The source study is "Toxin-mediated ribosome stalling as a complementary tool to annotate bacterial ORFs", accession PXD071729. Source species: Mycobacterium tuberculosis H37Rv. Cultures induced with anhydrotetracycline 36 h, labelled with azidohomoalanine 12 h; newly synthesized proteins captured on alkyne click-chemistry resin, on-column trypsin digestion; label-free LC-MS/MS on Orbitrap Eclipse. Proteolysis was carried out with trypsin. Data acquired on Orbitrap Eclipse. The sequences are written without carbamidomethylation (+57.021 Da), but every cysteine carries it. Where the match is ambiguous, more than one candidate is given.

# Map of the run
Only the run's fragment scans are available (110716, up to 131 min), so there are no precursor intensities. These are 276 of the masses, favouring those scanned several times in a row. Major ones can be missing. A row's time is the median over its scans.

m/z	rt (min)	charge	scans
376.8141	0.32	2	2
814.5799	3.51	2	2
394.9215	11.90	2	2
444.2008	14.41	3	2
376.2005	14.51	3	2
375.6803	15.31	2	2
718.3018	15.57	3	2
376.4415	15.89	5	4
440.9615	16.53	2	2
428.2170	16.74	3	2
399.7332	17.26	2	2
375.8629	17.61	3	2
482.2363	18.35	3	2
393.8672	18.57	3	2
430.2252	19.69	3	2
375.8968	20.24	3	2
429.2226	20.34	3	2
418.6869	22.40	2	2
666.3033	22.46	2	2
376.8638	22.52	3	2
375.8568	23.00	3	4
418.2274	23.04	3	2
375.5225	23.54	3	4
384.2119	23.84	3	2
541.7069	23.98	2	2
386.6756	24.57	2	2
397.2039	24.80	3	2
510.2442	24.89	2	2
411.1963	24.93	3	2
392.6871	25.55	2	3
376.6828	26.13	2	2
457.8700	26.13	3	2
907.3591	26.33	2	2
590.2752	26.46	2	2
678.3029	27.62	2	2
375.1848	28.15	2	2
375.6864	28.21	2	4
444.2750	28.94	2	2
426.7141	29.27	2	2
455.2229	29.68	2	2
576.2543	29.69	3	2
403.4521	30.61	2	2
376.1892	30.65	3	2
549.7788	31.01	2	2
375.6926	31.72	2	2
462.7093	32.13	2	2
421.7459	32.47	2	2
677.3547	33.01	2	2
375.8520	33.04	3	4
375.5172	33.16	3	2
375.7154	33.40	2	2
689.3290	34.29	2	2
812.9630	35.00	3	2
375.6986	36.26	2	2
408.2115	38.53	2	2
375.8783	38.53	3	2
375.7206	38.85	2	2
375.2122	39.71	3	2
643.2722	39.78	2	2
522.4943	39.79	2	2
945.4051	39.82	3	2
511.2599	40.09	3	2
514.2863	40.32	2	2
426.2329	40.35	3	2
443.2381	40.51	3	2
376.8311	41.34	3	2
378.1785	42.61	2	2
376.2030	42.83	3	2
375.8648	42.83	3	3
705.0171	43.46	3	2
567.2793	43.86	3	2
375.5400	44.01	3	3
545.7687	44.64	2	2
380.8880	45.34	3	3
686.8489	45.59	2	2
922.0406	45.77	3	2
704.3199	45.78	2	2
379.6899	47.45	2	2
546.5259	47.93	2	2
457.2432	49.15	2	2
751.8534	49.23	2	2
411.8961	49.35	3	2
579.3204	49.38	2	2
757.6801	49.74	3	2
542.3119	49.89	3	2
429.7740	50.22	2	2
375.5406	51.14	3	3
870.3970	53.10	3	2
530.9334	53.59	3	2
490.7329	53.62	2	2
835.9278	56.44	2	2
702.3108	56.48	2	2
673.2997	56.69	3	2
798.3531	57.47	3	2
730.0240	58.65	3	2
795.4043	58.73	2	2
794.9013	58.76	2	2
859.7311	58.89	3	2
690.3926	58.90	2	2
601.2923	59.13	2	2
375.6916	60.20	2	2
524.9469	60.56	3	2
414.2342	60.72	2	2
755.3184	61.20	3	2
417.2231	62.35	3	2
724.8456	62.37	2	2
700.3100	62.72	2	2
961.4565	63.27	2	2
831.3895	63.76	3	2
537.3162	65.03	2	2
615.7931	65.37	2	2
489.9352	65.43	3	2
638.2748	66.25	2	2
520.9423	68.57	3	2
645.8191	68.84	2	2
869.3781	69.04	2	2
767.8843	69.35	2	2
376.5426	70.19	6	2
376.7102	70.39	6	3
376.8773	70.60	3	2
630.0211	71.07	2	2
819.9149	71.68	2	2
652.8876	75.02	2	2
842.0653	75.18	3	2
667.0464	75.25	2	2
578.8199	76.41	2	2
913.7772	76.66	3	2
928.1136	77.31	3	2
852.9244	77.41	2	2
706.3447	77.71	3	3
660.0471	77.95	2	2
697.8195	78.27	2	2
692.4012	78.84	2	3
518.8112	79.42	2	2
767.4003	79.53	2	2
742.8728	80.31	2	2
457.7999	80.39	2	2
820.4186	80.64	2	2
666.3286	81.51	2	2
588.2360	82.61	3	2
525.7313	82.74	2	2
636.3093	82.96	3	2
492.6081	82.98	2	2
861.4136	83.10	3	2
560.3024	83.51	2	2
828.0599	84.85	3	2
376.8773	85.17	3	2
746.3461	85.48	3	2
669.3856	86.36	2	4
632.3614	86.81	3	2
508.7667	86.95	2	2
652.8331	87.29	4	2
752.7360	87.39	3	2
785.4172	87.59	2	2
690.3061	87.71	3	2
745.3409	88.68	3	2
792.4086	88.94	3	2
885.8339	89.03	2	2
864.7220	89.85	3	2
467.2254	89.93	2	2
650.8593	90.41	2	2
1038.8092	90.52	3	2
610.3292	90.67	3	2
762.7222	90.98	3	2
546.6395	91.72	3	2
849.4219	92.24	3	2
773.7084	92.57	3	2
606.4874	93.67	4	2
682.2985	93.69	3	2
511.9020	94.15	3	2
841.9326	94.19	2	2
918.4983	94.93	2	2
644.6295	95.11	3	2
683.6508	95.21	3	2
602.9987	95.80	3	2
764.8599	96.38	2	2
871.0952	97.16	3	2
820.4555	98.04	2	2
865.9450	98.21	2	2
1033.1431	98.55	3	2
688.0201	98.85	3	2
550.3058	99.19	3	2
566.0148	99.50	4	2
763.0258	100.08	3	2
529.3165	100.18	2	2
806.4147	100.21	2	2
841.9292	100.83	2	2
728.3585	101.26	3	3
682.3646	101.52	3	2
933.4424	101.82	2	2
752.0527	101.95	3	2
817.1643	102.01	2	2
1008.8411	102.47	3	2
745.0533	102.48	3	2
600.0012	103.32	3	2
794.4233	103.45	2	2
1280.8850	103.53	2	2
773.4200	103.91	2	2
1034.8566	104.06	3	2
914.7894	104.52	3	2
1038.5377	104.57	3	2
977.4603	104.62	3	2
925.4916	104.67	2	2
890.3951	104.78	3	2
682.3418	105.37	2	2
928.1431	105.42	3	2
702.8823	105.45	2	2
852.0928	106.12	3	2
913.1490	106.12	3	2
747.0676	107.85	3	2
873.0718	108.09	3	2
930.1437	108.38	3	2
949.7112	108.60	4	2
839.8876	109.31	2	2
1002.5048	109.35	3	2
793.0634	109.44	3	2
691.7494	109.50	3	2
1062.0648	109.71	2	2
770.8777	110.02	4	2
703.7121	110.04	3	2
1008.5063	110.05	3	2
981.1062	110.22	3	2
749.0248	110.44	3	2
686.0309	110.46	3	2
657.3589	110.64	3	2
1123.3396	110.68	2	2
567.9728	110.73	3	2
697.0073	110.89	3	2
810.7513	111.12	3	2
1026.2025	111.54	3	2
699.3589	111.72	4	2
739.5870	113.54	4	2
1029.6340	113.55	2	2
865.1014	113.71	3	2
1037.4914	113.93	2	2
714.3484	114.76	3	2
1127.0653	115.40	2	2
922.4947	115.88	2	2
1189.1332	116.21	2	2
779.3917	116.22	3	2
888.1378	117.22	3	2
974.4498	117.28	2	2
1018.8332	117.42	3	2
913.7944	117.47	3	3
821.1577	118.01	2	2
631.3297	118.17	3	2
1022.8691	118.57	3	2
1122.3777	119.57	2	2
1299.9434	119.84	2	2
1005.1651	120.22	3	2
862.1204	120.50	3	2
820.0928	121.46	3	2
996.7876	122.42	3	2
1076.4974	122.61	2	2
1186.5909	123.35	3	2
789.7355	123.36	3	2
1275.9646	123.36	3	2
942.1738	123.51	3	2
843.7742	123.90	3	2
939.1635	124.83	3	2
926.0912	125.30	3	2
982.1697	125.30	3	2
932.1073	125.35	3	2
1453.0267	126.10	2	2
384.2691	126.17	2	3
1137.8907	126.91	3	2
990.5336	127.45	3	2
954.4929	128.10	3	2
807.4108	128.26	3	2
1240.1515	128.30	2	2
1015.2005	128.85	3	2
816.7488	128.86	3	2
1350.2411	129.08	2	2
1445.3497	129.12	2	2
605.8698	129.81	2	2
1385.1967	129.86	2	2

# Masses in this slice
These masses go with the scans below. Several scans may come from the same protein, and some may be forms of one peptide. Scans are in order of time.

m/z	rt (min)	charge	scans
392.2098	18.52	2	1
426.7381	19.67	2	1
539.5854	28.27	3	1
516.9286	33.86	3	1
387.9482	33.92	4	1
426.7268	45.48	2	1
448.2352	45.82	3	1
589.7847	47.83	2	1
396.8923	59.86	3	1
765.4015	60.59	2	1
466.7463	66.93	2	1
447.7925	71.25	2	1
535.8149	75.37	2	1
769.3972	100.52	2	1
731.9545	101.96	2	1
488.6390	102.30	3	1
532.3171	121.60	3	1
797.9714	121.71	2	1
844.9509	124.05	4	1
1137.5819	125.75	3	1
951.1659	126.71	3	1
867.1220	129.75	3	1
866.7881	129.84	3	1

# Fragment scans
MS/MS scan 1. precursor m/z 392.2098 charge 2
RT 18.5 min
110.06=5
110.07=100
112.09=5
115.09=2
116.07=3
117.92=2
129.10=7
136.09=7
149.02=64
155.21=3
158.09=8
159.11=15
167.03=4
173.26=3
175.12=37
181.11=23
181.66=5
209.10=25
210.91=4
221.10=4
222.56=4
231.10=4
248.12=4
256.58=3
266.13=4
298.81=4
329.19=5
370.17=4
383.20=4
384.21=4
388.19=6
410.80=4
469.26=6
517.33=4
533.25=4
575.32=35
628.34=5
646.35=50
Leading candidate: HAGLTER
Est. probability: 0.90
Source protein: Conserved protein (Rv0825c, O53836)
Interpreted peaks:
110.06=5 (?)
110.07=100 (immonium H)
112.09=5 (immonium R-NH3)
115.09=2 (?)
116.07=3 (?)
117.92=2 (?)
129.10=7 (?)
136.09=7 (?)
149.02=64 (?)
155.21=3 (?)
158.09=8 (y1-NH3)
159.11=15 (?)
167.03=4 (?)
173.26=3 (?)
175.12=37 (y1)
181.11=23 (a2)
181.66=5 (?)
209.10=25 (b2)
210.91=4 (?)
221.10=4 (?)
222.56=4 (?)
231.10=4 (internal TE)
248.12=4 (b3-H2O)
256.58=3 (?)
266.13=4 (b3)
298.81=4 (?)
329.19=5 (?)
370.17=4 (?)
383.20=4 (prec-H2O++)
384.21=4 (?)
388.19=6 (y3-NH3)
410.80=4 (?)
469.26=6 (?)
517.33=4 (?)
533.25=4 (?)
575.32=35 (y5)
628.34=5 (y6-H2O)
646.35=50 (y6)

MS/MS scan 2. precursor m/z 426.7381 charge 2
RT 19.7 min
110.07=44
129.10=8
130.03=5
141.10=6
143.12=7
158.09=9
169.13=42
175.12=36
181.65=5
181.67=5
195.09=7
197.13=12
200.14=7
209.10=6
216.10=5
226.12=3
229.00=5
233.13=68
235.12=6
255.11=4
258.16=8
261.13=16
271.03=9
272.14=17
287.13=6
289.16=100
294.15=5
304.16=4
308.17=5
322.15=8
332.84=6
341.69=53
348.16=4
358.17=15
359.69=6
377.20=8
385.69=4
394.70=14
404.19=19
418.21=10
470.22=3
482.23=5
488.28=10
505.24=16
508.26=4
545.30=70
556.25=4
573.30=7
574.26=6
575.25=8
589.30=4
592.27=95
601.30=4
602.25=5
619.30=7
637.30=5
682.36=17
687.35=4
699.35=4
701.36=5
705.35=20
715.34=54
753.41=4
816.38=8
Leading candidate: VAHGAIER
Est. probability: 0.95
Source protein: ESX-3 secretion system protein EccC3 (eccC3, P9WNA9)
Interpreted peaks:
110.07=44 (immonium H)
129.10=8 (?)
130.03=5 (?)
141.10=6 (?)
143.12=7 (a2)
158.09=9 (y1-NH3)
169.13=42 (?)
175.12=36 (y1)
181.65=5 (?)
181.67=5 (?)
195.09=7 (?)
197.13=12 (?)
200.14=7 (?)
209.10=6 (?)
216.10=5 (?)
226.12=3 (?)
229.00=5 (?)
233.13=68 (?)
235.12=6 (?)
255.11=4 (?)
258.16=8 (?)
261.13=16 (?)
271.03=9 (?)
272.14=17 (?)
287.13=6 (y2-NH3)
289.16=100 (?)
294.15=5 (?)
304.16=4 (y2)
308.17=5 (b3)
322.15=8 (?)
332.84=6 (?)
341.69=53 (y6++)
348.16=4 (?)
358.17=15 (?)
359.69=6 (?)
377.20=8 (y7++)
385.69=4 (?)
394.70=14 (?)
404.19=19 (?)
418.21=10 (?)
470.22=3 (?)
482.23=5 (?)
488.28=10 (y4)
505.24=16 (?)
508.26=4 (?)
545.30=70 (y5)
556.25=4 (?)
573.30=7 (?)
574.26=6 (?)
575.25=8 (?)
589.30=4 (?)
592.27=95 (?)
601.30=4 (?)
602.25=5 (?)
619.30=7 (?)
637.30=5 (?)
682.36=17 (y6)
687.35=4 (?)
699.35=4 (?)
701.36=5 (?)
705.35=20 (?)
715.34=54 (?)
753.41=4 (y7)
816.38=8 (?)
Looks chimeric with: M(+15.99)LSTDNR [z=2] - b2 261.13, y2 289.16, b3 348.16, y3 404.19, y4 505.24, y5 592.27, y6 705.35

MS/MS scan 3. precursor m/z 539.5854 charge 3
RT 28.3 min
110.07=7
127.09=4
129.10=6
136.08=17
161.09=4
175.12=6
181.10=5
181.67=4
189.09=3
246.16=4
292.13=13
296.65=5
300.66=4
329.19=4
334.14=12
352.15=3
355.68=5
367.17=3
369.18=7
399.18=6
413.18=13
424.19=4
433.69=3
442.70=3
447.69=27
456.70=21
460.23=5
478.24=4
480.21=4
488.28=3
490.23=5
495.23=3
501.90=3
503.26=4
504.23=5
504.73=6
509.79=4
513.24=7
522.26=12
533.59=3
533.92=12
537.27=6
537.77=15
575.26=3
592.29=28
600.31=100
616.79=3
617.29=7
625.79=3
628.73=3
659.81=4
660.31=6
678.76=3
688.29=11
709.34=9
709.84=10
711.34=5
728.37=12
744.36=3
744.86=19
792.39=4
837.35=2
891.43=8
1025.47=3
Leading candidate: ERGESEHSIPAGPHN
Est. probability: 0.99
Source protein: Conserved protein (Rv0825c, O53836)
Interpreted peaks:
110.07=7 (immonium H)
127.09=4 (?)
129.10=6 (?)
136.08=17 (?)
161.09=4 (?)
175.12=6 (?)
181.10=5 (?)
181.67=4 (?)
189.09=3 (?)
246.16=4 (?)
292.13=13 (?)
296.65=5 (y6++)
300.66=4 (?)
329.19=4 (?)
334.14=12 (?)
352.15=3 (?)
355.68=5 (?)
367.17=3 (y3)
369.18=7 (?)
399.18=6 (?)
413.18=13 (b7++)
424.19=4 (y4)
433.69=3 (?)
442.70=3 (?)
447.69=27 (b8-H2O++)
456.70=21 (b8++)
460.23=5 (internal PAGPH)
478.24=4 (?)
480.21=4 (?)
488.28=3 (?)
490.23=5 (?)
495.23=3 (y5)
501.90=3 (?)
503.26=4 (?)
504.23=5 (b9-H2O++)
504.73=6 (b9-NH3++)
509.79=4 (?)
513.24=7 (b9++)
522.26=12 (?)
533.59=3 (prec-H2O+++)
533.92=12 (?)
537.27=6 (?)
537.77=15 (?)
575.26=3 (y6-NH3)
592.29=28 (y6)
600.31=100 (?)
616.79=3 (b12-H2O++)
617.29=7 (b12-NH3++)
625.79=3 (b12++)
628.73=3 (?)
659.81=4 (?)
660.31=6 (?)
678.76=3 (?)
688.29=11 (b6)
709.34=9 (?)
709.84=10 (?)
711.34=5 (?)
728.37=12 (?)
744.36=3 (y14++)
744.86=19 (?)
792.39=4 (y8)
837.35=2 (?)
891.43=8 (?)
1025.47=3 (b9)

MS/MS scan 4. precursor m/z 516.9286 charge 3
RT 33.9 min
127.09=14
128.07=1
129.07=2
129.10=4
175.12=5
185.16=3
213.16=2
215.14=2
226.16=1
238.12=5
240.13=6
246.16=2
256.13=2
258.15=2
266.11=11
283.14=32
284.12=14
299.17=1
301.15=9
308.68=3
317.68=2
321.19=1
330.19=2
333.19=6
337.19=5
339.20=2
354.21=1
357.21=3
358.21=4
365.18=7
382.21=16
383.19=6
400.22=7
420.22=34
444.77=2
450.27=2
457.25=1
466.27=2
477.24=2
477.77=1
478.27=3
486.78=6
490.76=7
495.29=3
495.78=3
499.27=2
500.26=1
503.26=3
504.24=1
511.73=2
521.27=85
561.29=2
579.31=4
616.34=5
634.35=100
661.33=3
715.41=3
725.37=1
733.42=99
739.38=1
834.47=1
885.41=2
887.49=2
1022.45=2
Leading candidate: AGVTVVHCSASAPHR
Est. probability: 0.90
Source protein: ESX-3 secretion system protein EccC3 (eccC3, P9WNA9)
Interpreted peaks:
127.09=14 (?)
128.07=1 (?)
129.07=2 (b2)
129.10=4 (?)
175.12=5 (y1)
185.16=3 (?)
213.16=2 (?)
215.14=2 (?)
226.16=1 (?)
238.12=5 (?)
240.13=6 (?)
246.16=2 (?)
256.13=2 (?)
258.15=2 (?)
266.11=11 (?)
283.14=32 (?)
284.12=14 (?)
299.17=1 (?)
301.15=9 (?)
308.68=3 (?)
317.68=2 (?)
321.19=1 (?)
330.19=2 (?)
333.19=6 (?)
337.19=5 (?)
339.20=2 (?)
354.21=1 (?)
357.21=3 (?)
358.21=4 (?)
365.18=7 (?)
382.21=16 (?)
383.19=6 (?)
400.22=7 (?)
420.22=34 (?)
444.77=2 (?)
450.27=2 (?)
457.25=1 (?)
466.27=2 (?)
477.24=2 (?)
477.77=1 (?)
478.27=3 (?)
486.78=6 (?)
490.76=7 (?)
495.29=3 (?)
495.78=3 (?)
499.27=2 (?)
500.26=1 (?)
503.26=3 (?)
504.24=1 (?)
511.73=2 (y9++)
521.27=85 (?)
561.29=2 (?)
579.31=4 (?)
616.34=5 (?)
634.35=100 (?)
661.33=3 (y12++)
715.41=3 (?)
725.37=1 (y7)
733.42=99 (?)
739.38=1 (y14++)
834.47=1 (?)
885.41=2 (y8)
887.49=2 (?)
1022.45=2 (y9)

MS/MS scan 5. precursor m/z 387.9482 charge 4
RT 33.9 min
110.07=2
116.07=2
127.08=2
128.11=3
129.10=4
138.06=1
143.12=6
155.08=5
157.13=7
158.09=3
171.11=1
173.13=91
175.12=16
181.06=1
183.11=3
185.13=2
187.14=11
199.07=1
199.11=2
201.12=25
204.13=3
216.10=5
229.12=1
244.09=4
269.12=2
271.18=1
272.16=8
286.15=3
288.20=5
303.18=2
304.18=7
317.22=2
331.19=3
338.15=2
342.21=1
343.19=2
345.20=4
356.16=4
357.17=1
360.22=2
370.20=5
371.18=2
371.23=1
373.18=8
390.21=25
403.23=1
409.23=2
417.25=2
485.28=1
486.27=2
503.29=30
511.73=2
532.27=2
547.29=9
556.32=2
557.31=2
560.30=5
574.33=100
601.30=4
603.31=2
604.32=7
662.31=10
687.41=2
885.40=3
The same neutral mass as scan 4, at another charge and at about the same time. Recurring here: that scan's y1, y8 and y9++.
Leading candidate: AGVTVVHCSASAPHR
Est. probability: 0.70
Source protein: ESX-3 secretion system protein EccC3 (eccC3, P9WNA9), if the peptide is right
Interpreted peaks:
110.07=2 (immonium H)
116.07=2 (?)
127.08=2 (?)
128.11=3 (?)
129.10=4 (?)
138.06=1 (?)
143.12=6 (?)
155.08=5 (?)
157.13=7 (?)
158.09=3 (y1-NH3)
171.11=1 (?)
173.13=91 (?)
175.12=16 (y1)
181.06=1 (?)
183.11=3 (?)
185.13=2 (?)
187.14=11 (?)
199.07=1 (?)
199.11=2 (?)
201.12=25 (?)
204.13=3 (?)
216.10=5 (?)
229.12=1 (?)
244.09=4 (?)
269.12=2 (?)
271.18=1 (?)
272.16=8 (?)
286.15=3 (?)
288.20=5 (?)
303.18=2 (?)
304.18=7 (?)
317.22=2 (?)
331.19=3 (?)
338.15=2 (?)
342.21=1 (?)
343.19=2 (?)
345.20=4 (?)
356.16=4 (?)
357.17=1 (?)
360.22=2 (?)
370.20=5 (?)
371.18=2 (?)
371.23=1 (?)
373.18=8 (?)
390.21=25 (?)
403.23=1 (?)
409.23=2 (y3)
417.25=2 (?)
485.28=1 (?)
486.27=2 (?)
503.29=30 (?)
511.73=2 (y9++)
532.27=2 (?)
547.29=9 (?)
556.32=2 (?)
557.31=2 (?)
560.30=5 (?)
574.33=100 (?)
601.30=4 (?)
603.31=2 (?)
604.32=7 (?)
662.31=10 (?)
687.41=2 (?)
885.40=3 (y8)

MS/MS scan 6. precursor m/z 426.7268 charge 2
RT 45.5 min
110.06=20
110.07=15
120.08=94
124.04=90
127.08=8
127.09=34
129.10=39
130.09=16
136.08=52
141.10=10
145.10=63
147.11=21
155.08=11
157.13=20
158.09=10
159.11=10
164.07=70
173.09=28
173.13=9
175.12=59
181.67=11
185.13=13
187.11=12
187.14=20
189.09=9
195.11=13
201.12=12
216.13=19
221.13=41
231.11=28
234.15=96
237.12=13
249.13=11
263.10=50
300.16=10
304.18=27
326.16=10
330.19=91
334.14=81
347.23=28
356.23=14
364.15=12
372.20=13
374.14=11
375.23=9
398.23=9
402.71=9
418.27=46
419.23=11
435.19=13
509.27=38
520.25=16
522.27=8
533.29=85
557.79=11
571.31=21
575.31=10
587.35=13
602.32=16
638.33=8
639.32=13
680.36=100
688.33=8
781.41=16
Leading candidate: none found

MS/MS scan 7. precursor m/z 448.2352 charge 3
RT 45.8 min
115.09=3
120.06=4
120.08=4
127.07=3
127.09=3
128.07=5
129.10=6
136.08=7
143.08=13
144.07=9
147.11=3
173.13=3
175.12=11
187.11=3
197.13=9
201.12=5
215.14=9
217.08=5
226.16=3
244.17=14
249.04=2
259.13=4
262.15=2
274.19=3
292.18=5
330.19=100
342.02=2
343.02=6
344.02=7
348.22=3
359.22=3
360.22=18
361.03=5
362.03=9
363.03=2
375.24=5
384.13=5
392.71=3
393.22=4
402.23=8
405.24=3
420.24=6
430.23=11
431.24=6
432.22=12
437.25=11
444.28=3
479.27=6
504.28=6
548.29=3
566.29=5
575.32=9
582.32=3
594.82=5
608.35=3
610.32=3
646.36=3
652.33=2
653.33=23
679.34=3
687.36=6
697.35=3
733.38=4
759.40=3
Leading candidate: RPPAGMSAAELSR
Est. probability: 0.90
Source protein: ESX-3 secretion system protein EccC3 (eccC3, P9WNA9)
Interpreted peaks:
115.09=3 (?)
120.06=4 (?)
120.08=4 (?)
127.07=3 (?)
127.09=3 (?)
128.07=5 (?)
129.10=6 (?)
136.08=7 (?)
143.08=13 (?)
144.07=9 (?)
147.11=3 (?)
173.13=3 (?)
175.12=11 (y1)
187.11=3 (?)
197.13=9 (?)
201.12=5 (?)
215.14=9 (?)
217.08=5 (?)
226.16=3 (?)
244.17=14 (?)
249.04=2 (?)
259.13=4 (?)
262.15=2 (y2)
274.19=3 (?)
292.18=5 (?)
330.19=100 (?)
342.02=2 (?)
343.02=6 (?)
344.02=7 (?)
348.22=3 (?)
359.22=3 (?)
360.22=18 (?)
361.03=5 (?)
362.03=9 (?)
363.03=2 (?)
375.24=5 (y3)
384.13=5 (?)
392.71=3 (?)
393.22=4 (?)
402.23=8 (?)
405.24=3 (?)
420.24=6 (?)
430.23=11 (?)
431.24=6 (?)
432.22=12 (?)
437.25=11 (?)
444.28=3 (?)
479.27=6 (b5)
504.28=6 (y4)
548.29=3 (?)
566.29=5 (?)
575.32=9 (y5)
582.32=3 (a6)
594.82=5 (?)
608.35=3 (?)
610.32=3 (b6)
646.36=3 (y6)
652.33=2 (?)
653.33=23 (?)
679.34=3 (b7-H2O)
687.36=6 (?)
697.35=3 (b7)
733.38=4 (y7)
759.40=3 (?)

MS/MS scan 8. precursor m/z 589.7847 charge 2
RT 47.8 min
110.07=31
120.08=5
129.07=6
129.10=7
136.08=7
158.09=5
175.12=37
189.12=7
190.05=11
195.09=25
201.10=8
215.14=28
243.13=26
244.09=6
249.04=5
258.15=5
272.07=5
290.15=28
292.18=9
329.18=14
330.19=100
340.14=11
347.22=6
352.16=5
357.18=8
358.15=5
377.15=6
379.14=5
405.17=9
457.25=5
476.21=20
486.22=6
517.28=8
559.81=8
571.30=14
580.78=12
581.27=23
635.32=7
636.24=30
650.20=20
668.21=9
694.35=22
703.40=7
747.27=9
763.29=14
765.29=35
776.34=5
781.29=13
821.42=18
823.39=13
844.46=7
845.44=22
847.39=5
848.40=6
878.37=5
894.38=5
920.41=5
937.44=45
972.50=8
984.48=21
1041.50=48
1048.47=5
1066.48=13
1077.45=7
Leading candidate: HGYSVTMVER
Est. probability: 0.99
Source protein: Uncharacterized protein Rv1260 (Rv1260, P9WM51)
Interpreted peaks:
110.07=31 (immonium H)
120.08=5 (?)
129.07=6 (?)
129.10=7 (?)
136.08=7 (immonium Y)
158.09=5 (y1-NH3)
175.12=37 (y1)
189.12=7 (?)
190.05=11 (?)
195.09=25 (b2)
201.10=8 (?)
215.14=28 (?)
243.13=26 (?)
244.09=6 (?)
249.04=5 (?)
258.15=5 (?)
272.07=5 (?)
290.15=28 (?)
292.18=9 (?)
329.18=14 (?)
330.19=100 (?)
340.14=11 (b3-H2O)
347.22=6 (?)
352.16=5 (?)
357.18=8 (?)
358.15=5 (b3)
377.15=6 (?)
379.14=5 (?)
405.17=9 (?)
457.25=5 (?)
476.21=20 (?)
486.22=6 (?)
517.28=8 (?)
559.81=8 (?)
571.30=14 (?)
580.78=12 (prec-H2O++)
581.27=23 (prec-NH3++)
635.32=7 (y5)
636.24=30 (?)
650.20=20 (?)
668.21=9 (?)
694.35=22 (?)
703.40=7 (?)
747.27=9 (?)
763.29=14 (?)
765.29=35 (?)
776.34=5 (b7)
781.29=13 (?)
821.42=18 (y7)
823.39=13 (?)
844.46=7 (?)
845.44=22 (?)
847.39=5 (?)
848.40=6 (?)
878.37=5 (?)
894.38=5 (?)
920.41=5 (?)
937.44=45 (?)
972.50=8 (?)
984.48=21 (y8)
1041.50=48 (y9)
1048.47=5 (?)
1066.48=13 (?)
1077.45=7 (?)

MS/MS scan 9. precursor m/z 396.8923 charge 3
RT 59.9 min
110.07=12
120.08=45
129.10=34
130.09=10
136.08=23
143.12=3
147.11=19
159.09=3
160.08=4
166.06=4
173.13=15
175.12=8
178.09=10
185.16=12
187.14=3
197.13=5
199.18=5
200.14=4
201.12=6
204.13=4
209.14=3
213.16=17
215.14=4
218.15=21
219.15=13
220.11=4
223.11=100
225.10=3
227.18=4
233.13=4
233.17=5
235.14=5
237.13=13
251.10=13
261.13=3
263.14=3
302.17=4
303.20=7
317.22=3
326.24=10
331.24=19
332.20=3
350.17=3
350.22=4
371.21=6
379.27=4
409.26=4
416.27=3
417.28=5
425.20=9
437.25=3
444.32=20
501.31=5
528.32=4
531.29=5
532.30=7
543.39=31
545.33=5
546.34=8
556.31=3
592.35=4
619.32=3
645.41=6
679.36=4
Leading candidate: IVHSITIKDY
Est. probability: 0.90
Source protein: Uncharacterized protein Rv1260 (Rv1260, P9WM51)
Interpreted peaks:
110.07=12 (immonium H)
120.08=45 (?)
129.10=34 (?)
130.09=10 (?)
136.08=23 (immonium Y)
143.12=3 (?)
147.11=19 (?)
159.09=3 (?)
160.08=4 (?)
166.06=4 (?)
173.13=15 (?)
175.12=8 (?)
178.09=10 (?)
185.16=12 (a2)
187.14=3 (?)
197.13=5 (?)
199.18=5 (?)
200.14=4 (?)
201.12=6 (?)
204.13=4 (?)
209.14=3 (?)
213.16=17 (b2)
215.14=4 (?)
218.15=21 (?)
219.15=13 (?)
220.11=4 (?)
223.11=100 (?)
225.10=3 (?)
227.18=4 (?)
233.13=4 (?)
233.17=5 (?)
235.14=5 (?)
237.13=13 (?)
251.10=13 (?)
261.13=3 (?)
263.14=3 (?)
302.17=4 (?)
303.20=7 (?)
317.22=3 (?)
326.24=10 (?)
331.24=19 (?)
332.20=3 (?)
350.17=3 (?)
350.22=4 (b3)
371.21=6 (?)
379.27=4 (?)
409.26=4 (a4)
416.27=3 (?)
417.28=5 (?)
425.20=9 (y3)
437.25=3 (b4)
444.32=20 (?)
501.31=5 (?)
528.32=4 (?)
531.29=5 (?)
532.30=7 (?)
543.39=31 (?)
545.33=5 (?)
546.34=8 (?)
556.31=3 (?)
592.35=4 (?)
619.32=3 (?)
645.41=6 (?)
679.36=4 (?)

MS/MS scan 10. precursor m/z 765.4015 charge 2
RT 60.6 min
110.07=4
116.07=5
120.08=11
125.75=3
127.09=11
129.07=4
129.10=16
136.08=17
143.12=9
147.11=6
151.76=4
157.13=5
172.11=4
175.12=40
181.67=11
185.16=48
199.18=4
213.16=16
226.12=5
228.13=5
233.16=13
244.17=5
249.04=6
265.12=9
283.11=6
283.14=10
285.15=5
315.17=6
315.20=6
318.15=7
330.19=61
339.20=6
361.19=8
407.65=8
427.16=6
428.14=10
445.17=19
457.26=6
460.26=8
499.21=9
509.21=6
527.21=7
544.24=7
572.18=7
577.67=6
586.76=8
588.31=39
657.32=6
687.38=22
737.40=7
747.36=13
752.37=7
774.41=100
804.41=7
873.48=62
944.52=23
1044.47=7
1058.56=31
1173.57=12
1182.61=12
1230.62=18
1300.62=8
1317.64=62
Leading candidate: VISGDNAVSVGAVADR
Est. probability: 0.99
Source protein: Calcium-transporting ATPase CtpE (ctpE, P9WPT1)
Interpreted peaks:
110.07=4 (?)
116.07=5 (?)
120.08=11 (?)
125.75=3 (?)
127.09=11 (?)
129.07=4 (internal GA)
129.10=16 (?)
136.08=17 (?)
143.12=9 (?)
147.11=6 (?)
151.76=4 (?)
157.13=5 (?)
172.11=4 (?)
175.12=40 (y1)
181.67=11 (?)
185.16=48 (a2)
199.18=4 (?)
213.16=16 (b2)
226.12=5 (?)
228.13=5 (internal VGA)
233.16=13 (?)
244.17=5 (?)
249.04=6 (?)
265.12=9 (?)
283.11=6 (?)
283.14=10 (?)
285.15=5 (internal NAV)
315.17=6 (internal SVGA)
315.20=6 (?)
318.15=7 (?)
330.19=61 (?)
339.20=6 (b4-H2O)
361.19=8 (y3)
407.65=8 (?)
427.16=6 (?)
428.14=10 (?)
445.17=19 (?)
457.26=6 (?)
460.26=8 (y4)
499.21=9 (?)
509.21=6 (?)
527.21=7 (?)
544.24=7 (?)
572.18=7 (?)
577.67=6 (?)
586.76=8 (?)
588.31=39 (y6)
657.32=6 (b7)
687.38=22 (y7)
737.40=7 (?)
747.36=13 (?)
752.37=7 (?)
774.41=100 (y8)
804.41=7 (?)
873.48=62 (y9)
944.52=23 (y10)
1044.47=7 (?)
1058.56=31 (y11)
1173.57=12 (y12)
1182.61=12 (?)
1230.62=18 (y13)
1300.62=8 (y14-NH3)
1317.64=62 (y14)

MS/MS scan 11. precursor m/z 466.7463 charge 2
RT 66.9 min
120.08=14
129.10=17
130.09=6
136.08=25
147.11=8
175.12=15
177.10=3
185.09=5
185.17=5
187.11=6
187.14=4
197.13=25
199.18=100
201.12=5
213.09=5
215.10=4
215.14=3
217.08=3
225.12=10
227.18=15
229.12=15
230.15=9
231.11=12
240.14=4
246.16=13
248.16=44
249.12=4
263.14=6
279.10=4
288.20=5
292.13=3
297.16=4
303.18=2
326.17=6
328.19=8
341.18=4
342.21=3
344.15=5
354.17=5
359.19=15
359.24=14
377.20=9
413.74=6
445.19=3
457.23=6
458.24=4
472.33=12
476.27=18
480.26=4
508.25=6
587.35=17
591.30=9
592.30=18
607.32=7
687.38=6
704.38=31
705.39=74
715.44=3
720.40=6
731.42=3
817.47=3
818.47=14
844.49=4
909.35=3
Leading candidate: DPLVFDAR
Est. probability: 0.90
Source protein: ESX-3 secretion system protein EccC3 (eccC3, P9WNA9)
Interpreted peaks:
120.08=14 (immonium F)
129.10=17 (?)
130.09=6 (?)
136.08=25 (?)
147.11=8 (?)
175.12=15 (y1)
177.10=3 (?)
185.09=5 (a2)
185.17=5 (?)
187.11=6 (?)
187.14=4 (?)
197.13=25 (?)
199.18=100 (?)
201.12=5 (?)
213.09=5 (b2)
215.10=4 (?)
215.14=3 (?)
217.08=3 (?)
225.12=10 (?)
227.18=15 (?)
229.12=15 (?)
230.15=9 (?)
231.11=12 (?)
240.14=4 (?)
246.16=13 (y2)
248.16=44 (?)
249.12=4 (?)
263.14=6 (?)
279.10=4 (?)
288.20=5 (?)
292.13=3 (?)
297.16=4 (?)
303.18=2 (?)
326.17=6 (b3)
328.19=8 (?)
341.18=4 (?)
342.21=3 (?)
344.15=5 (?)
354.17=5 (?)
359.19=15 (?)
359.24=14 (?)
377.20=9 (?)
413.74=6 (?)
445.19=3 (?)
457.23=6 (?)
458.24=4 (?)
472.33=12 (?)
476.27=18 (?)
480.26=4 (?)
508.25=6 (y4)
587.35=17 (?)
591.30=9 (?)
592.30=18 (?)
607.32=7 (y5)
687.38=6 (?)
704.38=31 (?)
705.39=74 (?)
715.44=3 (?)
720.40=6 (y6)
731.42=3 (?)
817.47=3 (?)
818.47=14 (?)
844.49=4 (?)
909.35=3 (?)
Looks chimeric with: LILDVETK [z=2] - y1 147.11, b2 227.18, y2 248.16, y3 377.20, y4 476.27, y5 591.30, y6 704.38, y7 817.47

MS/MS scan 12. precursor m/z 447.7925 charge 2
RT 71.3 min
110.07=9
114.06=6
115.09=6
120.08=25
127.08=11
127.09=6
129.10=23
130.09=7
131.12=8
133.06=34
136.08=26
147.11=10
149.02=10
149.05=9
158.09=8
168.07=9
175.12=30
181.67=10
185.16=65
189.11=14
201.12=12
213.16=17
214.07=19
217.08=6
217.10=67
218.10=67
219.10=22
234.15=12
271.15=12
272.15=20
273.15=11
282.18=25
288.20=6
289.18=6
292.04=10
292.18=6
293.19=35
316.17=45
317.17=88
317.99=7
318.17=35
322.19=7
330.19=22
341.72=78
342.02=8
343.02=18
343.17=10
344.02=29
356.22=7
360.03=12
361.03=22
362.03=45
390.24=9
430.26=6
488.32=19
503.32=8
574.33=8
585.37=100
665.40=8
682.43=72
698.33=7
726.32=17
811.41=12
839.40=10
Leading candidate: VIPPSLLR
Est. probability: 0.99
Source protein: ESX-3 secretion system protein EccC3 (eccC3, P9WNA9)
Interpreted peaks:
110.07=9 (?)
114.06=6 (?)
115.09=6 (?)
120.08=25 (?)
127.08=11 (?)
127.09=6 (?)
129.10=23 (?)
130.09=7 (?)
131.12=8 (?)
133.06=34 (?)
136.08=26 (?)
147.11=10 (?)
149.02=10 (?)
149.05=9 (?)
158.09=8 (y1-NH3)
168.07=9 (?)
175.12=30 (y1)
181.67=10 (?)
185.16=65 (a2)
189.11=14 (?)
201.12=12 (?)
213.16=17 (b2)
214.07=19 (?)
217.08=6 (?)
217.10=67 (?)
218.10=67 (?)
219.10=22 (?)
234.15=12 (?)
271.15=12 (?)
272.15=20 (?)
273.15=11 (?)
282.18=25 (?)
288.20=6 (y2)
289.18=6 (?)
292.04=10 (?)
292.18=6 (?)
293.19=35 (y5++)
316.17=45 (?)
317.17=88 (?)
317.99=7 (?)
318.17=35 (?)
322.19=7 (?)
330.19=22 (?)
341.72=78 (y6++)
342.02=8 (?)
343.02=18 (?)
343.17=10 (?)
344.02=29 (?)
356.22=7 (?)
360.03=12 (?)
361.03=22 (?)
362.03=45 (?)
390.24=9 (?)
430.26=6 (?)
488.32=19 (y4)
503.32=8 (?)
574.33=8 (?)
585.37=100 (y5)
665.40=8 (y6-NH3)
682.43=72 (y6)
698.33=7 (?)
726.32=17 (?)
811.41=12 (?)
839.40=10 (?)
Looks chimeric with: ARDYYGLLGVSK [z=3] - y1 147.11, y2 234.15, b3 343.17, y4 390.24, y5 503.32, b6 726.32, b7 839.40

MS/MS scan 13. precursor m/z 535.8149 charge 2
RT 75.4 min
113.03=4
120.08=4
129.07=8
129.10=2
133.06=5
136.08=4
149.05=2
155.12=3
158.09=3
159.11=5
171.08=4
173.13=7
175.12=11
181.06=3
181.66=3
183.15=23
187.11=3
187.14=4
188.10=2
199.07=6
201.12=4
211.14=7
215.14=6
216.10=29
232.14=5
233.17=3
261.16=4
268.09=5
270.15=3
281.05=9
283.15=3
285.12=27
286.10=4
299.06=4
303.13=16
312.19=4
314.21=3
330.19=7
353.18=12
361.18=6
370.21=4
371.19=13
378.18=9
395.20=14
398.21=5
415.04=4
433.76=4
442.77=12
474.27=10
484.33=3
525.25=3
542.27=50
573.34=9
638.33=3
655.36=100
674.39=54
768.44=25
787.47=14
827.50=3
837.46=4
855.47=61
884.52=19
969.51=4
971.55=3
Leading candidate: VSPITVLGER
Est. probability: 0.99
Source protein: ESX-3 secretion system protein EccC3 (eccC3, P9WNA9)
Interpreted peaks:
113.03=4 (?)
120.08=4 (?)
129.07=8 (?)
129.10=2 (?)
133.06=5 (?)
136.08=4 (?)
149.05=2 (?)
155.12=3 (?)
158.09=3 (y1-NH3)
159.11=5 (a2)
171.08=4 (?)
173.13=7 (?)
175.12=11 (y1)
181.06=3 (?)
181.66=3 (?)
183.15=23 (?)
187.11=3 (b2)
187.14=4 (?)
188.10=2 (?)
199.07=6 (?)
201.12=4 (?)
211.14=7 (?)
215.14=6 (?)
216.10=29 (?)
232.14=5 (?)
233.17=3 (?)
261.16=4 (?)
268.09=5 (?)
270.15=3 (?)
281.05=9 (?)
283.15=3 (?)
285.12=27 (?)
286.10=4 (?)
299.06=4 (?)
303.13=16 (?)
312.19=4 (internal PIT)
314.21=3 (internal ITV)
330.19=7 (?)
353.18=12 (?)
361.18=6 (y3)
370.21=4 (?)
371.19=13 (?)
378.18=9 (?)
395.20=14 (?)
398.21=5 (?)
415.04=4 (?)
433.76=4 (y8-H2O++)
442.77=12 (y8++)
474.27=10 (y4)
484.33=3 (?)
525.25=3 (?)
542.27=50 (?)
573.34=9 (y5)
638.33=3 (?)
655.36=100 (?)
674.39=54 (y6)
768.44=25 (?)
787.47=14 (y7)
827.50=3 (?)
837.46=4 (?)
855.47=61 (?)
884.52=19 (y8)
969.51=4 (?)
971.55=3 (y9)

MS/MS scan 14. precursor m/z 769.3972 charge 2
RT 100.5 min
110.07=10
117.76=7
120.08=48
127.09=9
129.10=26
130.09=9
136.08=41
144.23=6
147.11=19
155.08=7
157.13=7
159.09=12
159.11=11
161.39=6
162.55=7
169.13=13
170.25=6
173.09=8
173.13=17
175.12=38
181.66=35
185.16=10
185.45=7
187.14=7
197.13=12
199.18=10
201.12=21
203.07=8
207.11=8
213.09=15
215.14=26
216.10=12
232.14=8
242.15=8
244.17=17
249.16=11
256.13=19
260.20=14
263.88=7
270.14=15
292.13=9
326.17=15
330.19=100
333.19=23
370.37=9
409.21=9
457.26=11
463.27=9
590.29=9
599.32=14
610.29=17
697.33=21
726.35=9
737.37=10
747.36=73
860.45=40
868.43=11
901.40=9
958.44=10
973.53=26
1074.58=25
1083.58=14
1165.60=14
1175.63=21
Leading candidate: GASFTTLLGIEDASR
Est. probability: 0.99
Source protein: ESX-3 secretion system protein EccC3 (eccC3, P9WNA9)
Interpreted peaks:
110.07=10 (?)
117.76=7 (?)
120.08=48 (immonium F)
127.09=9 (?)
129.10=26 (?)
130.09=9 (?)
136.08=41 (?)
144.23=6 (?)
147.11=19 (?)
155.08=7 (?)
157.13=7 (?)
159.09=12 (?)
159.11=11 (?)
161.39=6 (?)
162.55=7 (?)
169.13=13 (?)
170.25=6 (?)
173.09=8 (?)
173.13=17 (?)
175.12=38 (y1)
181.66=35 (?)
185.16=10 (?)
185.45=7 (?)
187.14=7 (?)
197.13=12 (?)
199.18=10 (?)
201.12=21 (?)
203.07=8 (?)
207.11=8 (?)
213.09=15 (?)
215.14=26 (?)
216.10=12 (b3)
232.14=8 (?)
242.15=8 (?)
244.17=17 (?)
249.16=11 (?)
256.13=19 (?)
260.20=14 (?)
263.88=7 (?)
270.14=15 (?)
292.13=9 (?)
326.17=15 (?)
330.19=100 (?)
333.19=23 (y3)
370.37=9 (?)
409.21=9 (?)
457.26=11 (?)
463.27=9 (?)
590.29=9 (?)
599.32=14 (?)
610.29=17 (?)
697.33=21 (?)
726.35=9 (?)
737.37=10 (?)
747.36=73 (y7)
860.45=40 (y8)
868.43=11 (?)
901.40=9 (?)
958.44=10 (?)
973.53=26 (y9)
1074.58=25 (y10)
1083.58=14 (?)
1165.60=14 (?)
1175.63=21 (y11)

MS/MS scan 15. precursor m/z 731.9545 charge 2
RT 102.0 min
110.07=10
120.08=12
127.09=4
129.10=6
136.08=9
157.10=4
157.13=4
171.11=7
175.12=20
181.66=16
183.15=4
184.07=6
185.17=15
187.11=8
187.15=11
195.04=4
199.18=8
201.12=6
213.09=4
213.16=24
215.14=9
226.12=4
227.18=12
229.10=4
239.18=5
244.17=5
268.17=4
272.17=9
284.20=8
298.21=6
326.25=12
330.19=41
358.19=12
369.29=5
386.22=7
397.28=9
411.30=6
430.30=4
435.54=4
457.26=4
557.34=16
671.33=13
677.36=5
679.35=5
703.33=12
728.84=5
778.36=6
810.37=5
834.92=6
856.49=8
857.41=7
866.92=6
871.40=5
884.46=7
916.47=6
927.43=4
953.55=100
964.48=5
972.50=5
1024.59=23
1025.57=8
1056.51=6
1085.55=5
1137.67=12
Leading candidate: VLLLAPAVEPALTR
Est. probability: 0.99
Source protein: Conserved protein (Rv0825c, O53836)
Interpreted peaks:
110.07=10 (?)
120.08=12 (?)
127.09=4 (?)
129.10=6 (?)
136.08=9 (?)
157.10=4 (?)
157.13=4 (?)
171.11=7 (?)
175.12=20 (y1)
181.66=16 (?)
183.15=4 (?)
184.07=6 (?)
185.17=15 (a2)
187.11=8 (?)
187.15=11 (?)
195.04=4 (?)
199.18=8 (?)
201.12=6 (?)
213.09=4 (?)
213.16=24 (b2)
215.14=9 (?)
226.12=4 (?)
227.18=12 (?)
229.10=4 (?)
239.18=5 (?)
244.17=5 (?)
268.17=4 (internal PAV)
272.17=9 (?)
284.20=8 (?)
298.21=6 (internal LLA)
326.25=12 (b3)
330.19=41 (?)
358.19=12 (?)
369.29=5 (?)
386.22=7 (?)
397.28=9 (?)
411.30=6 (internal LLLA)
430.30=4 (?)
435.54=4 (?)
457.26=4 (?)
557.34=16 (y5)
671.33=13 (?)
677.36=5 (?)
679.35=5 (?)
703.33=12 (?)
728.84=5 (?)
778.36=6 (?)
810.37=5 (?)
834.92=6 (?)
856.49=8 (y8)
857.41=7 (?)
866.92=6 (?)
871.40=5 (?)
884.46=7 (?)
916.47=6 (?)
927.43=4 (?)
953.55=100 (y9)
964.48=5 (?)
972.50=5 (?)
1024.59=23 (y10)
1025.57=8 (?)
1056.51=6 (?)
1085.55=5 (?)
1137.67=12 (y11)

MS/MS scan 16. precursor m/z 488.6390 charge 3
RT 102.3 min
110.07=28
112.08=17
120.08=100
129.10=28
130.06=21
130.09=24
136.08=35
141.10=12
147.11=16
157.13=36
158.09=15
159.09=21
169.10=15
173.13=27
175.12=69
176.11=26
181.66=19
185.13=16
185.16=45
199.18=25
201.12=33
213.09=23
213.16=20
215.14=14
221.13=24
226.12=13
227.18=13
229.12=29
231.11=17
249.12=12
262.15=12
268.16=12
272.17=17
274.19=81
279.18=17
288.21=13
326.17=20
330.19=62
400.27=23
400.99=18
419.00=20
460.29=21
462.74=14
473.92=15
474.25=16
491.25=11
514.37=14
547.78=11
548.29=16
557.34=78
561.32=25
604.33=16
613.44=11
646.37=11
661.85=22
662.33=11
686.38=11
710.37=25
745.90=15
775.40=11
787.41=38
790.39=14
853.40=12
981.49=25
Leading candidate: VLLLAPAVEPALTR selected as M+1
Est. probability: 0.70
Source protein: Conserved protein (Rv0825c, O53836), if the peptide is right
Interpreted peaks:
110.07=28 (?)
112.08=17 (?)
120.08=100 (?)
129.10=28 (?)
130.06=21 (?)
130.09=24 (?)
136.08=35 (?)
141.10=12 (?)
147.11=16 (?)
157.13=36 (?)
158.09=15 (y1-NH3)
159.09=21 (?)
169.10=15 (?)
173.13=27 (?)
175.12=69 (y1)
176.11=26 (?)
181.66=19 (?)
185.13=16 (?)
185.16=45 (a2)
199.18=25 (?)
201.12=33 (?)
213.09=23 (?)
213.16=20 (b2)
215.14=14 (?)
221.13=24 (?)
226.12=13 (?)
227.18=13 (?)
229.12=29 (?)
231.11=17 (?)
249.12=12 (?)
262.15=12 (?)
268.16=12 (?)
272.17=17 (?)
274.19=81 (?)
279.18=17 (y5++)
288.21=13 (?)
326.17=20 (?)
330.19=62 (?)
400.27=23 (?)
400.99=18 (?)
419.00=20 (?)
460.29=21 (y4)
462.74=14 (?)
473.92=15 (?)
474.25=16 (?)
491.25=11 (?)
514.37=14 (?)
547.78=11 (?)
548.29=16 (?)
557.34=78 (y5)
561.32=25 (?)
604.33=16 (?)
613.44=11 (?)
646.37=11 (?)
661.85=22 (?)
662.33=11 (?)
686.38=11 (y6)
710.37=25 (?)
745.90=15 (?)
775.40=11 (?)
787.41=38 (?)
790.39=14 (?)
853.40=12 (?)
981.49=25 (?)

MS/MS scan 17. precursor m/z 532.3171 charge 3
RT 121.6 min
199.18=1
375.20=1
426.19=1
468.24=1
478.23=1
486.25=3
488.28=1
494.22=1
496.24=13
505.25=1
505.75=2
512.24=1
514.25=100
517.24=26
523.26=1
Leading candidate: IIPAMLGLANLIEAR
Est. probability: 0.60
Source protein: ESX-3 secretion system protein EccC3 (eccC3, P9WNA9), if the peptide is right
Interpreted peaks:
199.18=1 (a2)
375.20=1 (y3)
426.19=1 (?)
468.24=1 (?)
478.23=1 (?)
486.25=3 (?)
488.28=1 (y4)
494.22=1 (?)
496.24=13 (?)
505.25=1 (?)
505.75=2 (?)
512.24=1 (?)
514.25=100 (?)
517.24=26 (?)
523.26=1 (?)

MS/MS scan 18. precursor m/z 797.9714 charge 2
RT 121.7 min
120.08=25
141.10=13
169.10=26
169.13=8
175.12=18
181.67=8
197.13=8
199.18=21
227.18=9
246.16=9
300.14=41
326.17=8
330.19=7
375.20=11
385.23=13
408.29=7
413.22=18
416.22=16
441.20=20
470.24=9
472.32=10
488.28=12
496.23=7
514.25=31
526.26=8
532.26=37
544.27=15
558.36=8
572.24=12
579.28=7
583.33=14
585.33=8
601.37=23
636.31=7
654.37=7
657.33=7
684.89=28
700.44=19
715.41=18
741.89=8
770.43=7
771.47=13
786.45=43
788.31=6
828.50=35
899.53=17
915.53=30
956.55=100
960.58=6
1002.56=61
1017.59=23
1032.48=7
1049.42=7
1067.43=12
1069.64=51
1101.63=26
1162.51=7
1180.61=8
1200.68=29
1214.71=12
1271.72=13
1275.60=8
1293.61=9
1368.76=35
Leading candidate: IIPAMLGLANLIEAR
Est. probability: 0.99
Source protein: ESX-3 secretion system protein EccC3 (eccC3, P9WNA9)
Interpreted peaks:
120.08=25 (?)
141.10=13 (?)
169.10=26 (?)
169.13=8 (?)
175.12=18 (y1)
181.67=8 (?)
197.13=8 (?)
199.18=21 (a2)
227.18=9 (b2)
246.16=9 (y2)
300.14=41 (internal PAM)
326.17=8 (?)
330.19=7 (?)
375.20=11 (y3)
385.23=13 (?)
408.29=7 (?)
413.22=18 (internal IPAM)
416.22=16 (?)
441.20=20 (?)
470.24=9 (internal PAMLG)
472.32=10 (?)
488.28=12 (y4)
496.23=7 (?)
514.25=31 (?)
526.26=8 (?)
532.26=37 (?)
544.27=15 (?)
558.36=8 (?)
572.24=12 (?)
579.28=7 (?)
583.33=14 (internal PAMLGL)
585.33=8 (?)
601.37=23 (y5)
636.31=7 (?)
654.37=7 (?)
657.33=7 (?)
684.89=28 (y13++)
700.44=19 (?)
715.41=18 (y6)
741.89=8 (?)
770.43=7 (?)
771.47=13 (?)
786.45=43 (y7)
788.31=6 (?)
828.50=35 (?)
899.53=17 (y8)
915.53=30 (?)
956.55=100 (y9)
960.58=6 (?)
1002.56=61 (?)
1017.59=23 (?)
1032.48=7 (?)
1049.42=7 (?)
1067.43=12 (?)
1069.64=51 (y10)
1101.63=26 (?)
1162.51=7 (?)
1180.61=8 (?)
1200.68=29 (y11)
1214.71=12 (?)
1271.72=13 (y12)
1275.60=8 (?)
1293.61=9 (?)
1368.76=35 (y13)
Looks chimeric with: GGFPDGCFQTLLVSSGAVEAILR [z=3] - y4 472.32, y6 700.44, y7 771.47, y8 828.50, y9 915.53, y10 1002.56, b10 1067.43, y11 1101.63, y12 1214.71

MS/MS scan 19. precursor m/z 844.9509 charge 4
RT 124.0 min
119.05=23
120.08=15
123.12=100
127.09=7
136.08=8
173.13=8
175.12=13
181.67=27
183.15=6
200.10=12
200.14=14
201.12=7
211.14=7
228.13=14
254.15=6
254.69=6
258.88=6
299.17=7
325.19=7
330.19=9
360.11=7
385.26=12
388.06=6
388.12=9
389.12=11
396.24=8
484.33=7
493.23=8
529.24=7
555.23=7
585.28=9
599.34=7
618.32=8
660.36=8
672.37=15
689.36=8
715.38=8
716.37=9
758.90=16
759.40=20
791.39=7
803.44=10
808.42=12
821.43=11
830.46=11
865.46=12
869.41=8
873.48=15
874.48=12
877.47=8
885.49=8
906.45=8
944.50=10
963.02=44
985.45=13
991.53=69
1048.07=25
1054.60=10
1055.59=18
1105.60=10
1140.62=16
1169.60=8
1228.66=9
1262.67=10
Leading candidate: NLSTDPDELIALLGPVLADRPAFTGQPTDALR
Est. probability: 0.90
Source protein: ESX-3 secretion system protein EccC3 (eccC3, P9WNA9)
Interpreted peaks:
119.05=23 (?)
120.08=15 (immonium F)
123.12=100 (?)
127.09=7 (?)
136.08=8 (?)
173.13=8 (?)
175.12=13 (y1)
181.67=27 (?)
183.15=6 (?)
200.10=12 (?)
200.14=14 (a2)
201.12=7 (?)
211.14=7 (?)
228.13=14 (b2)
254.15=6 (internal GPV)
254.69=6 (?)
258.88=6 (?)
299.17=7 (?)
325.19=7 (?)
330.19=9 (?)
360.11=7 (?)
385.26=12 (?)
388.06=6 (?)
388.12=9 (?)
389.12=11 (?)
396.24=8 (?)
484.33=7 (?)
493.23=8 (?)
529.24=7 (?)
555.23=7 (?)
585.28=9 (?)
599.34=7 (?)
618.32=8 (?)
660.36=8 (?)
672.37=15 (y6)
689.36=8 (?)
715.38=8 (y13++)
716.37=9 (?)
758.90=16 (?)
759.40=20 (?)
791.39=7 (?)
803.44=10 (?)
808.42=12 (y15++)
821.43=11 (?)
830.46=11 (?)
865.46=12 (?)
869.41=8 (?)
873.48=15 (?)
874.48=12 (?)
877.47=8 (?)
885.49=8 (?)
906.45=8 (?)
944.50=10 (?)
963.02=44 (y18++)
985.45=13 (b9)
991.53=69 (y19++)
1048.07=25 (y20++)
1054.60=10 (?)
1055.59=18 (?)
1105.60=10 (?)
1140.62=16 (?)
1169.60=8 (?)
1228.66=9 (?)
1262.67=10 (?)

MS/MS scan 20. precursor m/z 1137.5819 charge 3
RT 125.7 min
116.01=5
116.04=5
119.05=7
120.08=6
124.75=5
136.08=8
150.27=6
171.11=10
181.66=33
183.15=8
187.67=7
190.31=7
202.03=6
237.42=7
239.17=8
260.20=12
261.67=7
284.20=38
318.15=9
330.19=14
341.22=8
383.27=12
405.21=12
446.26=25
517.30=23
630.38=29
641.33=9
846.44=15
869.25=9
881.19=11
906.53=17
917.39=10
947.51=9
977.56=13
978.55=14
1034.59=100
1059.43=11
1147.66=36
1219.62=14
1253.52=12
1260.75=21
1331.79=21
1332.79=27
Leading candidate: VALVGDAGYCCSPLSGQGTSVALLGAYILAGELK
Est. probability: 0.90
Source protein: Uncharacterized protein Rv1260 (Rv1260, P9WM51)
Interpreted peaks:
116.01=5 (?)
116.04=5 (?)
119.05=7 (?)
120.08=6 (?)
124.75=5 (?)
136.08=8 (immonium Y)
150.27=6 (?)
171.11=10 (b2)
181.66=33 (?)
183.15=8 (?)
187.67=7 (?)
190.31=7 (?)
202.03=6 (?)
237.42=7 (?)
239.17=8 (?)
260.20=12 (y2)
261.67=7 (?)
284.20=38 (b3)
318.15=9 (?)
330.19=14 (?)
341.22=8 (internal ALVG)
383.27=12 (b4)
405.21=12 (internal LGAY)
446.26=25 (y4)
517.30=23 (y5)
630.38=29 (y6)
641.33=9 (?)
846.44=15 (b9)
869.25=9 (?)
881.19=11 (?)
906.53=17 (y8)
917.39=10 (?)
947.51=9 (?)
977.56=13 (y9)
978.55=14 (?)
1034.59=100 (y10)
1059.43=11 (?)
1147.66=36 (y11)
1219.62=14 (?)
1253.52=12 (b12)
1260.75=21 (y12)
1331.79=21 (y13)
1332.79=27 (y13 M+1)

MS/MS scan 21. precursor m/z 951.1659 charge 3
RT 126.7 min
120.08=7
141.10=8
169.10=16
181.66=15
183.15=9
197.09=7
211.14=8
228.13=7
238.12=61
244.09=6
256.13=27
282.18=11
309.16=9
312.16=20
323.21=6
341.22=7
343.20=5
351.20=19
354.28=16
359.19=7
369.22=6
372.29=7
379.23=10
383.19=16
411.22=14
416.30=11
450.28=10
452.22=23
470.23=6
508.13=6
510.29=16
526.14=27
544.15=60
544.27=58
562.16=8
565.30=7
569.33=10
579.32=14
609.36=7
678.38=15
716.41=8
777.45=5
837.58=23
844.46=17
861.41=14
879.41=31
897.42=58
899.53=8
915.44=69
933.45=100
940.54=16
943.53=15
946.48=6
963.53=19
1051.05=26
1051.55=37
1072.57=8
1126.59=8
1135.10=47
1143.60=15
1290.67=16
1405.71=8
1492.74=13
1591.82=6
Leading candidate: (+42.01)-TAPASLPAPLAEVVSDFAEVQGQDKLR
Est. probability: 0.99
Source protein: Uncharacterized SufE-like protein Rv3284 (Rv3284, P9WGC3)
Interpreted peaks:
120.08=7 (immonium F)
141.10=8 (?)
169.10=16 (?)
181.66=15 (?)
183.15=9 (?)
197.09=7 (b2-H2O)
211.14=8 (?)
228.13=7 (?)
238.12=61 (internal PAS-H2O)
244.09=6 (?)
256.13=27 (internal PAS)
282.18=11 (internal LPA)
309.16=9 (?)
312.16=20 (b3)
323.21=6 (?)
341.22=7 (?)
343.20=5 (?)
351.20=19 (?)
354.28=16 (?)
359.19=7 (?)
369.22=6 (internal PASL)
372.29=7 (?)
379.23=10 (internal LPAP)
383.19=16 (b4)
411.22=14 (internal PLAE)
416.30=11 (y3)
450.28=10 (?)
452.22=23 (b5-H2O)
470.23=6 (b5)
508.13=6 (?)
510.29=16 (internal PLAEV)
526.14=27 (?)
544.15=60 (?)
544.27=58 (?)
562.16=8 (?)
565.30=7 (b6-H2O)
569.33=10 (?)
579.32=14 (internal PAPLAE)
609.36=7 (internal PLAEVV)
678.38=15 (?)
716.41=8 (y6)
777.45=5 (?)
837.58=23 (?)
844.46=17 (y7)
861.41=14 (?)
879.41=31 (?)
897.42=58 (?)
899.53=8 (?)
915.44=69 (?)
933.45=100 (?)
940.54=16 (?)
943.53=15 (y8)
946.48=6 (?)
963.53=19 (?)
1051.05=26 (y19++)
1051.55=37 (y19++ M+1)
1072.57=8 (y9)
1126.59=8 (y10-NH3)
1135.10=47 (y21++)
1143.60=15 (y10)
1290.67=16 (y11)
1405.71=8 (y12)
1492.74=13 (y13)
1591.82=6 (y14)

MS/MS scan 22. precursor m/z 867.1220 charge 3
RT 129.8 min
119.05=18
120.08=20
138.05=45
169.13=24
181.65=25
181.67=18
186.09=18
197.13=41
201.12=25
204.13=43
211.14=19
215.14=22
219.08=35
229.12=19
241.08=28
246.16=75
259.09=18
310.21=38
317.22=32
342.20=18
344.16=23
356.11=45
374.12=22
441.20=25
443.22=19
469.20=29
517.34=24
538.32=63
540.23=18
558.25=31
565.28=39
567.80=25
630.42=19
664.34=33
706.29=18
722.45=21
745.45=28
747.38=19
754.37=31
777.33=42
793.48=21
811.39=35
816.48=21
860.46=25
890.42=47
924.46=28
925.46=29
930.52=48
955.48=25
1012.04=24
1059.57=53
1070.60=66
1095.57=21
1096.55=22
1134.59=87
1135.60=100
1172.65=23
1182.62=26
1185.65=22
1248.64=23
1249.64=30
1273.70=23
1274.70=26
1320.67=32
Leading candidate: EEDLAPVILDLAANPLLM(+15.99)VFGDAR selected as M+1
Est. probability: 0.95
Source protein: ESX-3 secretion system protein EccC3 (eccC3, P9WNA9)
Interpreted peaks:
119.05=18 (?)
120.08=20 (immonium F)
138.05=45 (?)
169.13=24 (?)
181.65=25 (?)
181.67=18 (?)
186.09=18 (?)
197.13=41 (?)
201.12=25 (?)
204.13=43 (?)
211.14=19 (?)
215.14=22 (?)
219.08=35 (?)
229.12=19 (?)
241.08=28 (b2-H2O)
246.16=75 (y2)
259.09=18 (b2)
310.21=38 (internal PVI)
317.22=32 (?)
342.20=18 (internal ILD)
344.16=23 (y3-NH3)
356.11=45 (b3-H2O)
374.12=22 (b3)
441.20=25 (?)
443.22=19 (?)
469.20=29 (b4-H2O)
517.34=24 (?)
538.32=63 (internal PVILD)
540.23=18 (b5-H2O)
558.25=31 (b5)
565.28=39 (y5)
567.80=25 (y10++)
630.42=19 (?)
664.34=33 (y6)
706.29=18 (?)
722.45=21 (?)
745.45=28 (?)
747.38=19 (y7-CH4SO)
754.37=31 (b7)
777.33=42 (?)
793.48=21 (?)
811.39=35 (y7)
816.48=21 (?)
860.46=25 (y8-CH4SO)
890.42=47 (?)
924.46=28 (y8)
925.46=29 (y8 M+1)
930.52=48 (?)
955.48=25 (?)
1012.04=24 (y19-H2O++)
1059.57=53 (?)
1070.60=66 (y10-CH4SO)
1095.57=21 (b10)
1096.55=22 (?)
1134.59=87 (y10)
1135.60=100 (y10 M+1)
1172.65=23 (?)
1182.62=26 (?)
1185.65=22 (?)
1248.64=23 (y11)
1249.64=30 (y11 M+1)
1273.70=23 (?)
1274.70=26 (?)
1320.67=32 (?)

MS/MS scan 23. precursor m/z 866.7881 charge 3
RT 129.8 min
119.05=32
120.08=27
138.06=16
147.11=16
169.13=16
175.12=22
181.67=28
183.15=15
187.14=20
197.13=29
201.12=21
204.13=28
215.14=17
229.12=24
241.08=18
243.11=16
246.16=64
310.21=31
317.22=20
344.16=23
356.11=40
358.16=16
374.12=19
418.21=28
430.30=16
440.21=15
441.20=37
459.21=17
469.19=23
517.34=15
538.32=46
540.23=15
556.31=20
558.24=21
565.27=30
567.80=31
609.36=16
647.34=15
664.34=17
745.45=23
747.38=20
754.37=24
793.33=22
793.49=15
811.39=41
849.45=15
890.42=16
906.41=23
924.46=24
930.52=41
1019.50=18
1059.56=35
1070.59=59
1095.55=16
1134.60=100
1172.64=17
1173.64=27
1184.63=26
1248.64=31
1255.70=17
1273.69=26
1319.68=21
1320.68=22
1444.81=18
Leading candidate: EEDLAPVILDLAANPLLM(+15.99)VFGDAR
Est. probability: 0.99
Source protein: ESX-3 secretion system protein EccC3 (eccC3, P9WNA9)
Interpreted peaks:
119.05=32 (?)
120.08=27 (immonium F)
138.06=16 (?)
147.11=16 (?)
169.13=16 (?)
175.12=22 (y1)
181.67=28 (?)
183.15=15 (?)
187.14=20 (?)
197.13=29 (?)
201.12=21 (?)
204.13=28 (?)
215.14=17 (?)
229.12=24 (?)
241.08=18 (b2-H2O)
243.11=16 (?)
246.16=64 (y2)
310.21=31 (internal PVI)
317.22=20 (?)
344.16=23 (y3-NH3)
356.11=40 (b3-H2O)
358.16=16 (internal EDL)
374.12=19 (b3)
418.21=28 (y4)
430.30=16 (?)
440.21=15 (?)
441.20=37 (?)
459.21=17 (?)
469.19=23 (b4-H2O)
517.34=15 (?)
538.32=46 (internal PVILD)
540.23=15 (b5-H2O)
556.31=20 (?)
558.24=21 (b5)
565.27=30 (y5)
567.80=31 (y10++)
609.36=16 (?)
647.34=15 (?)
664.34=17 (y6)
745.45=23 (?)
747.38=20 (y7-CH4SO)
754.37=24 (b7)
793.33=22 (?)
793.49=15 (?)
811.39=41 (y7)
849.45=15 (?)
890.42=16 (?)
906.41=23 (?)
924.46=24 (y8)
930.52=41 (?)
1019.50=18 (?)
1059.56=35 (?)
1070.59=59 (?)
1095.55=16 (b10)
1134.60=100 (y10)
1172.64=17 (?)
1173.64=27 (?)
1184.63=26 (?)
1248.64=31 (y11)
1255.70=17 (?)
1273.69=26 (?)
1319.68=21 (y12)
1320.68=22 (y12 M+1)
1444.81=18 (?)
Looks chimeric with: AM(+15.99)LQDM(+15.99)AILTGGQVISEEVGLTLENADLSLLGK [z=4] - y1 147.11, y2 204.13, y3 317.22, y4 430.30, y5 517.34, y7 745.45, b7 793.33, b8 906.41, y9 930.52, b9 1019.50, y10 1059.56

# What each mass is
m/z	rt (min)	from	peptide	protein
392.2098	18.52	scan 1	HAGLTER	Conserved protein (O53836)
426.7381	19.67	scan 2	VAHGAIER	eccC3
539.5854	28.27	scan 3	ERGESEHSIPAGPHN	Conserved protein (O53836)
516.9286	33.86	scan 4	AGVTVVHCSASAPHR	eccC3
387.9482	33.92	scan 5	AGVTVVHCSASAPHR (uncertain)	eccC3, if the peptide is right
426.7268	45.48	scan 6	unlabelled	-
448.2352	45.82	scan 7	RPPAGMSAAELSR	eccC3
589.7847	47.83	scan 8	HGYSVTMVER	Rv1260
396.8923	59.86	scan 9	IVHSITIKDY	Rv1260
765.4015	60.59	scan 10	VISGDNAVSVGAVADR	ctpE
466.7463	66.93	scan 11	DPLVFDAR	eccC3
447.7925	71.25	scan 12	VIPPSLLR	eccC3
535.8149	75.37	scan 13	VSPITVLGER	eccC3
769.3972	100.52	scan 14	GASFTTLLGIEDASR	eccC3
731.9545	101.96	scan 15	VLLLAPAVEPALTR	Conserved protein (O53836)
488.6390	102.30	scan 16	VLLLAPAVEPALTR selected as M+1 (uncertain)	Conserved protein (O53836), if the peptide is right
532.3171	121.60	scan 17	IIPAMLGLANLIEAR (uncertain)	eccC3, if the peptide is right
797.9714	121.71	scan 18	IIPAMLGLANLIEAR	eccC3
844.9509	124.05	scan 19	NLSTDPDELIALLGPVLADRPAFTGQPTDALR	eccC3
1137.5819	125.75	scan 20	VALVGDAGYCCSPLSGQGTSVALLGAYILAGELK	Rv1260
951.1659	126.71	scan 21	(+42.01)-TAPASLPAPLAEVVSDFAEVQGQDKLR	Rv3284
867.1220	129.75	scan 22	EEDLAPVILDLAANPLLM(+15.99)VFGDAR selected as M+1	eccC3
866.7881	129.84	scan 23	EEDLAPVILDLAANPLLM(+15.99)VFGDAR	eccC3

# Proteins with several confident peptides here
- Scans 1, 3 and 15: 3 peptides of Conserved protein (Rv0825c, O53836). These scans cover residues 50-56, 110-123 and 199-213 of its 213 residues. Scan 16 may belong here too.
- Scans 2, 4, 7, 11, 12, 13, 14, 18, 19, 22 and 23: 10 peptides of ESX-3 secretion system protein EccC3 (eccC3, P9WNA9). These scans cover residues 33-40, 212-221, 281-312, 335-349, 362-369, 416-430, 812-819, 1087-1110 and 1162-1189 of its 1330 residues. Scans 5 and 17 may belong here too.
- Scans 8, 9 and 20: 3 peptides of Uncharacterized protein Rv1260 (Rv1260, P9WM51). These scans cover residues 23-32, 284-317 and 363-372 of its 372 residues.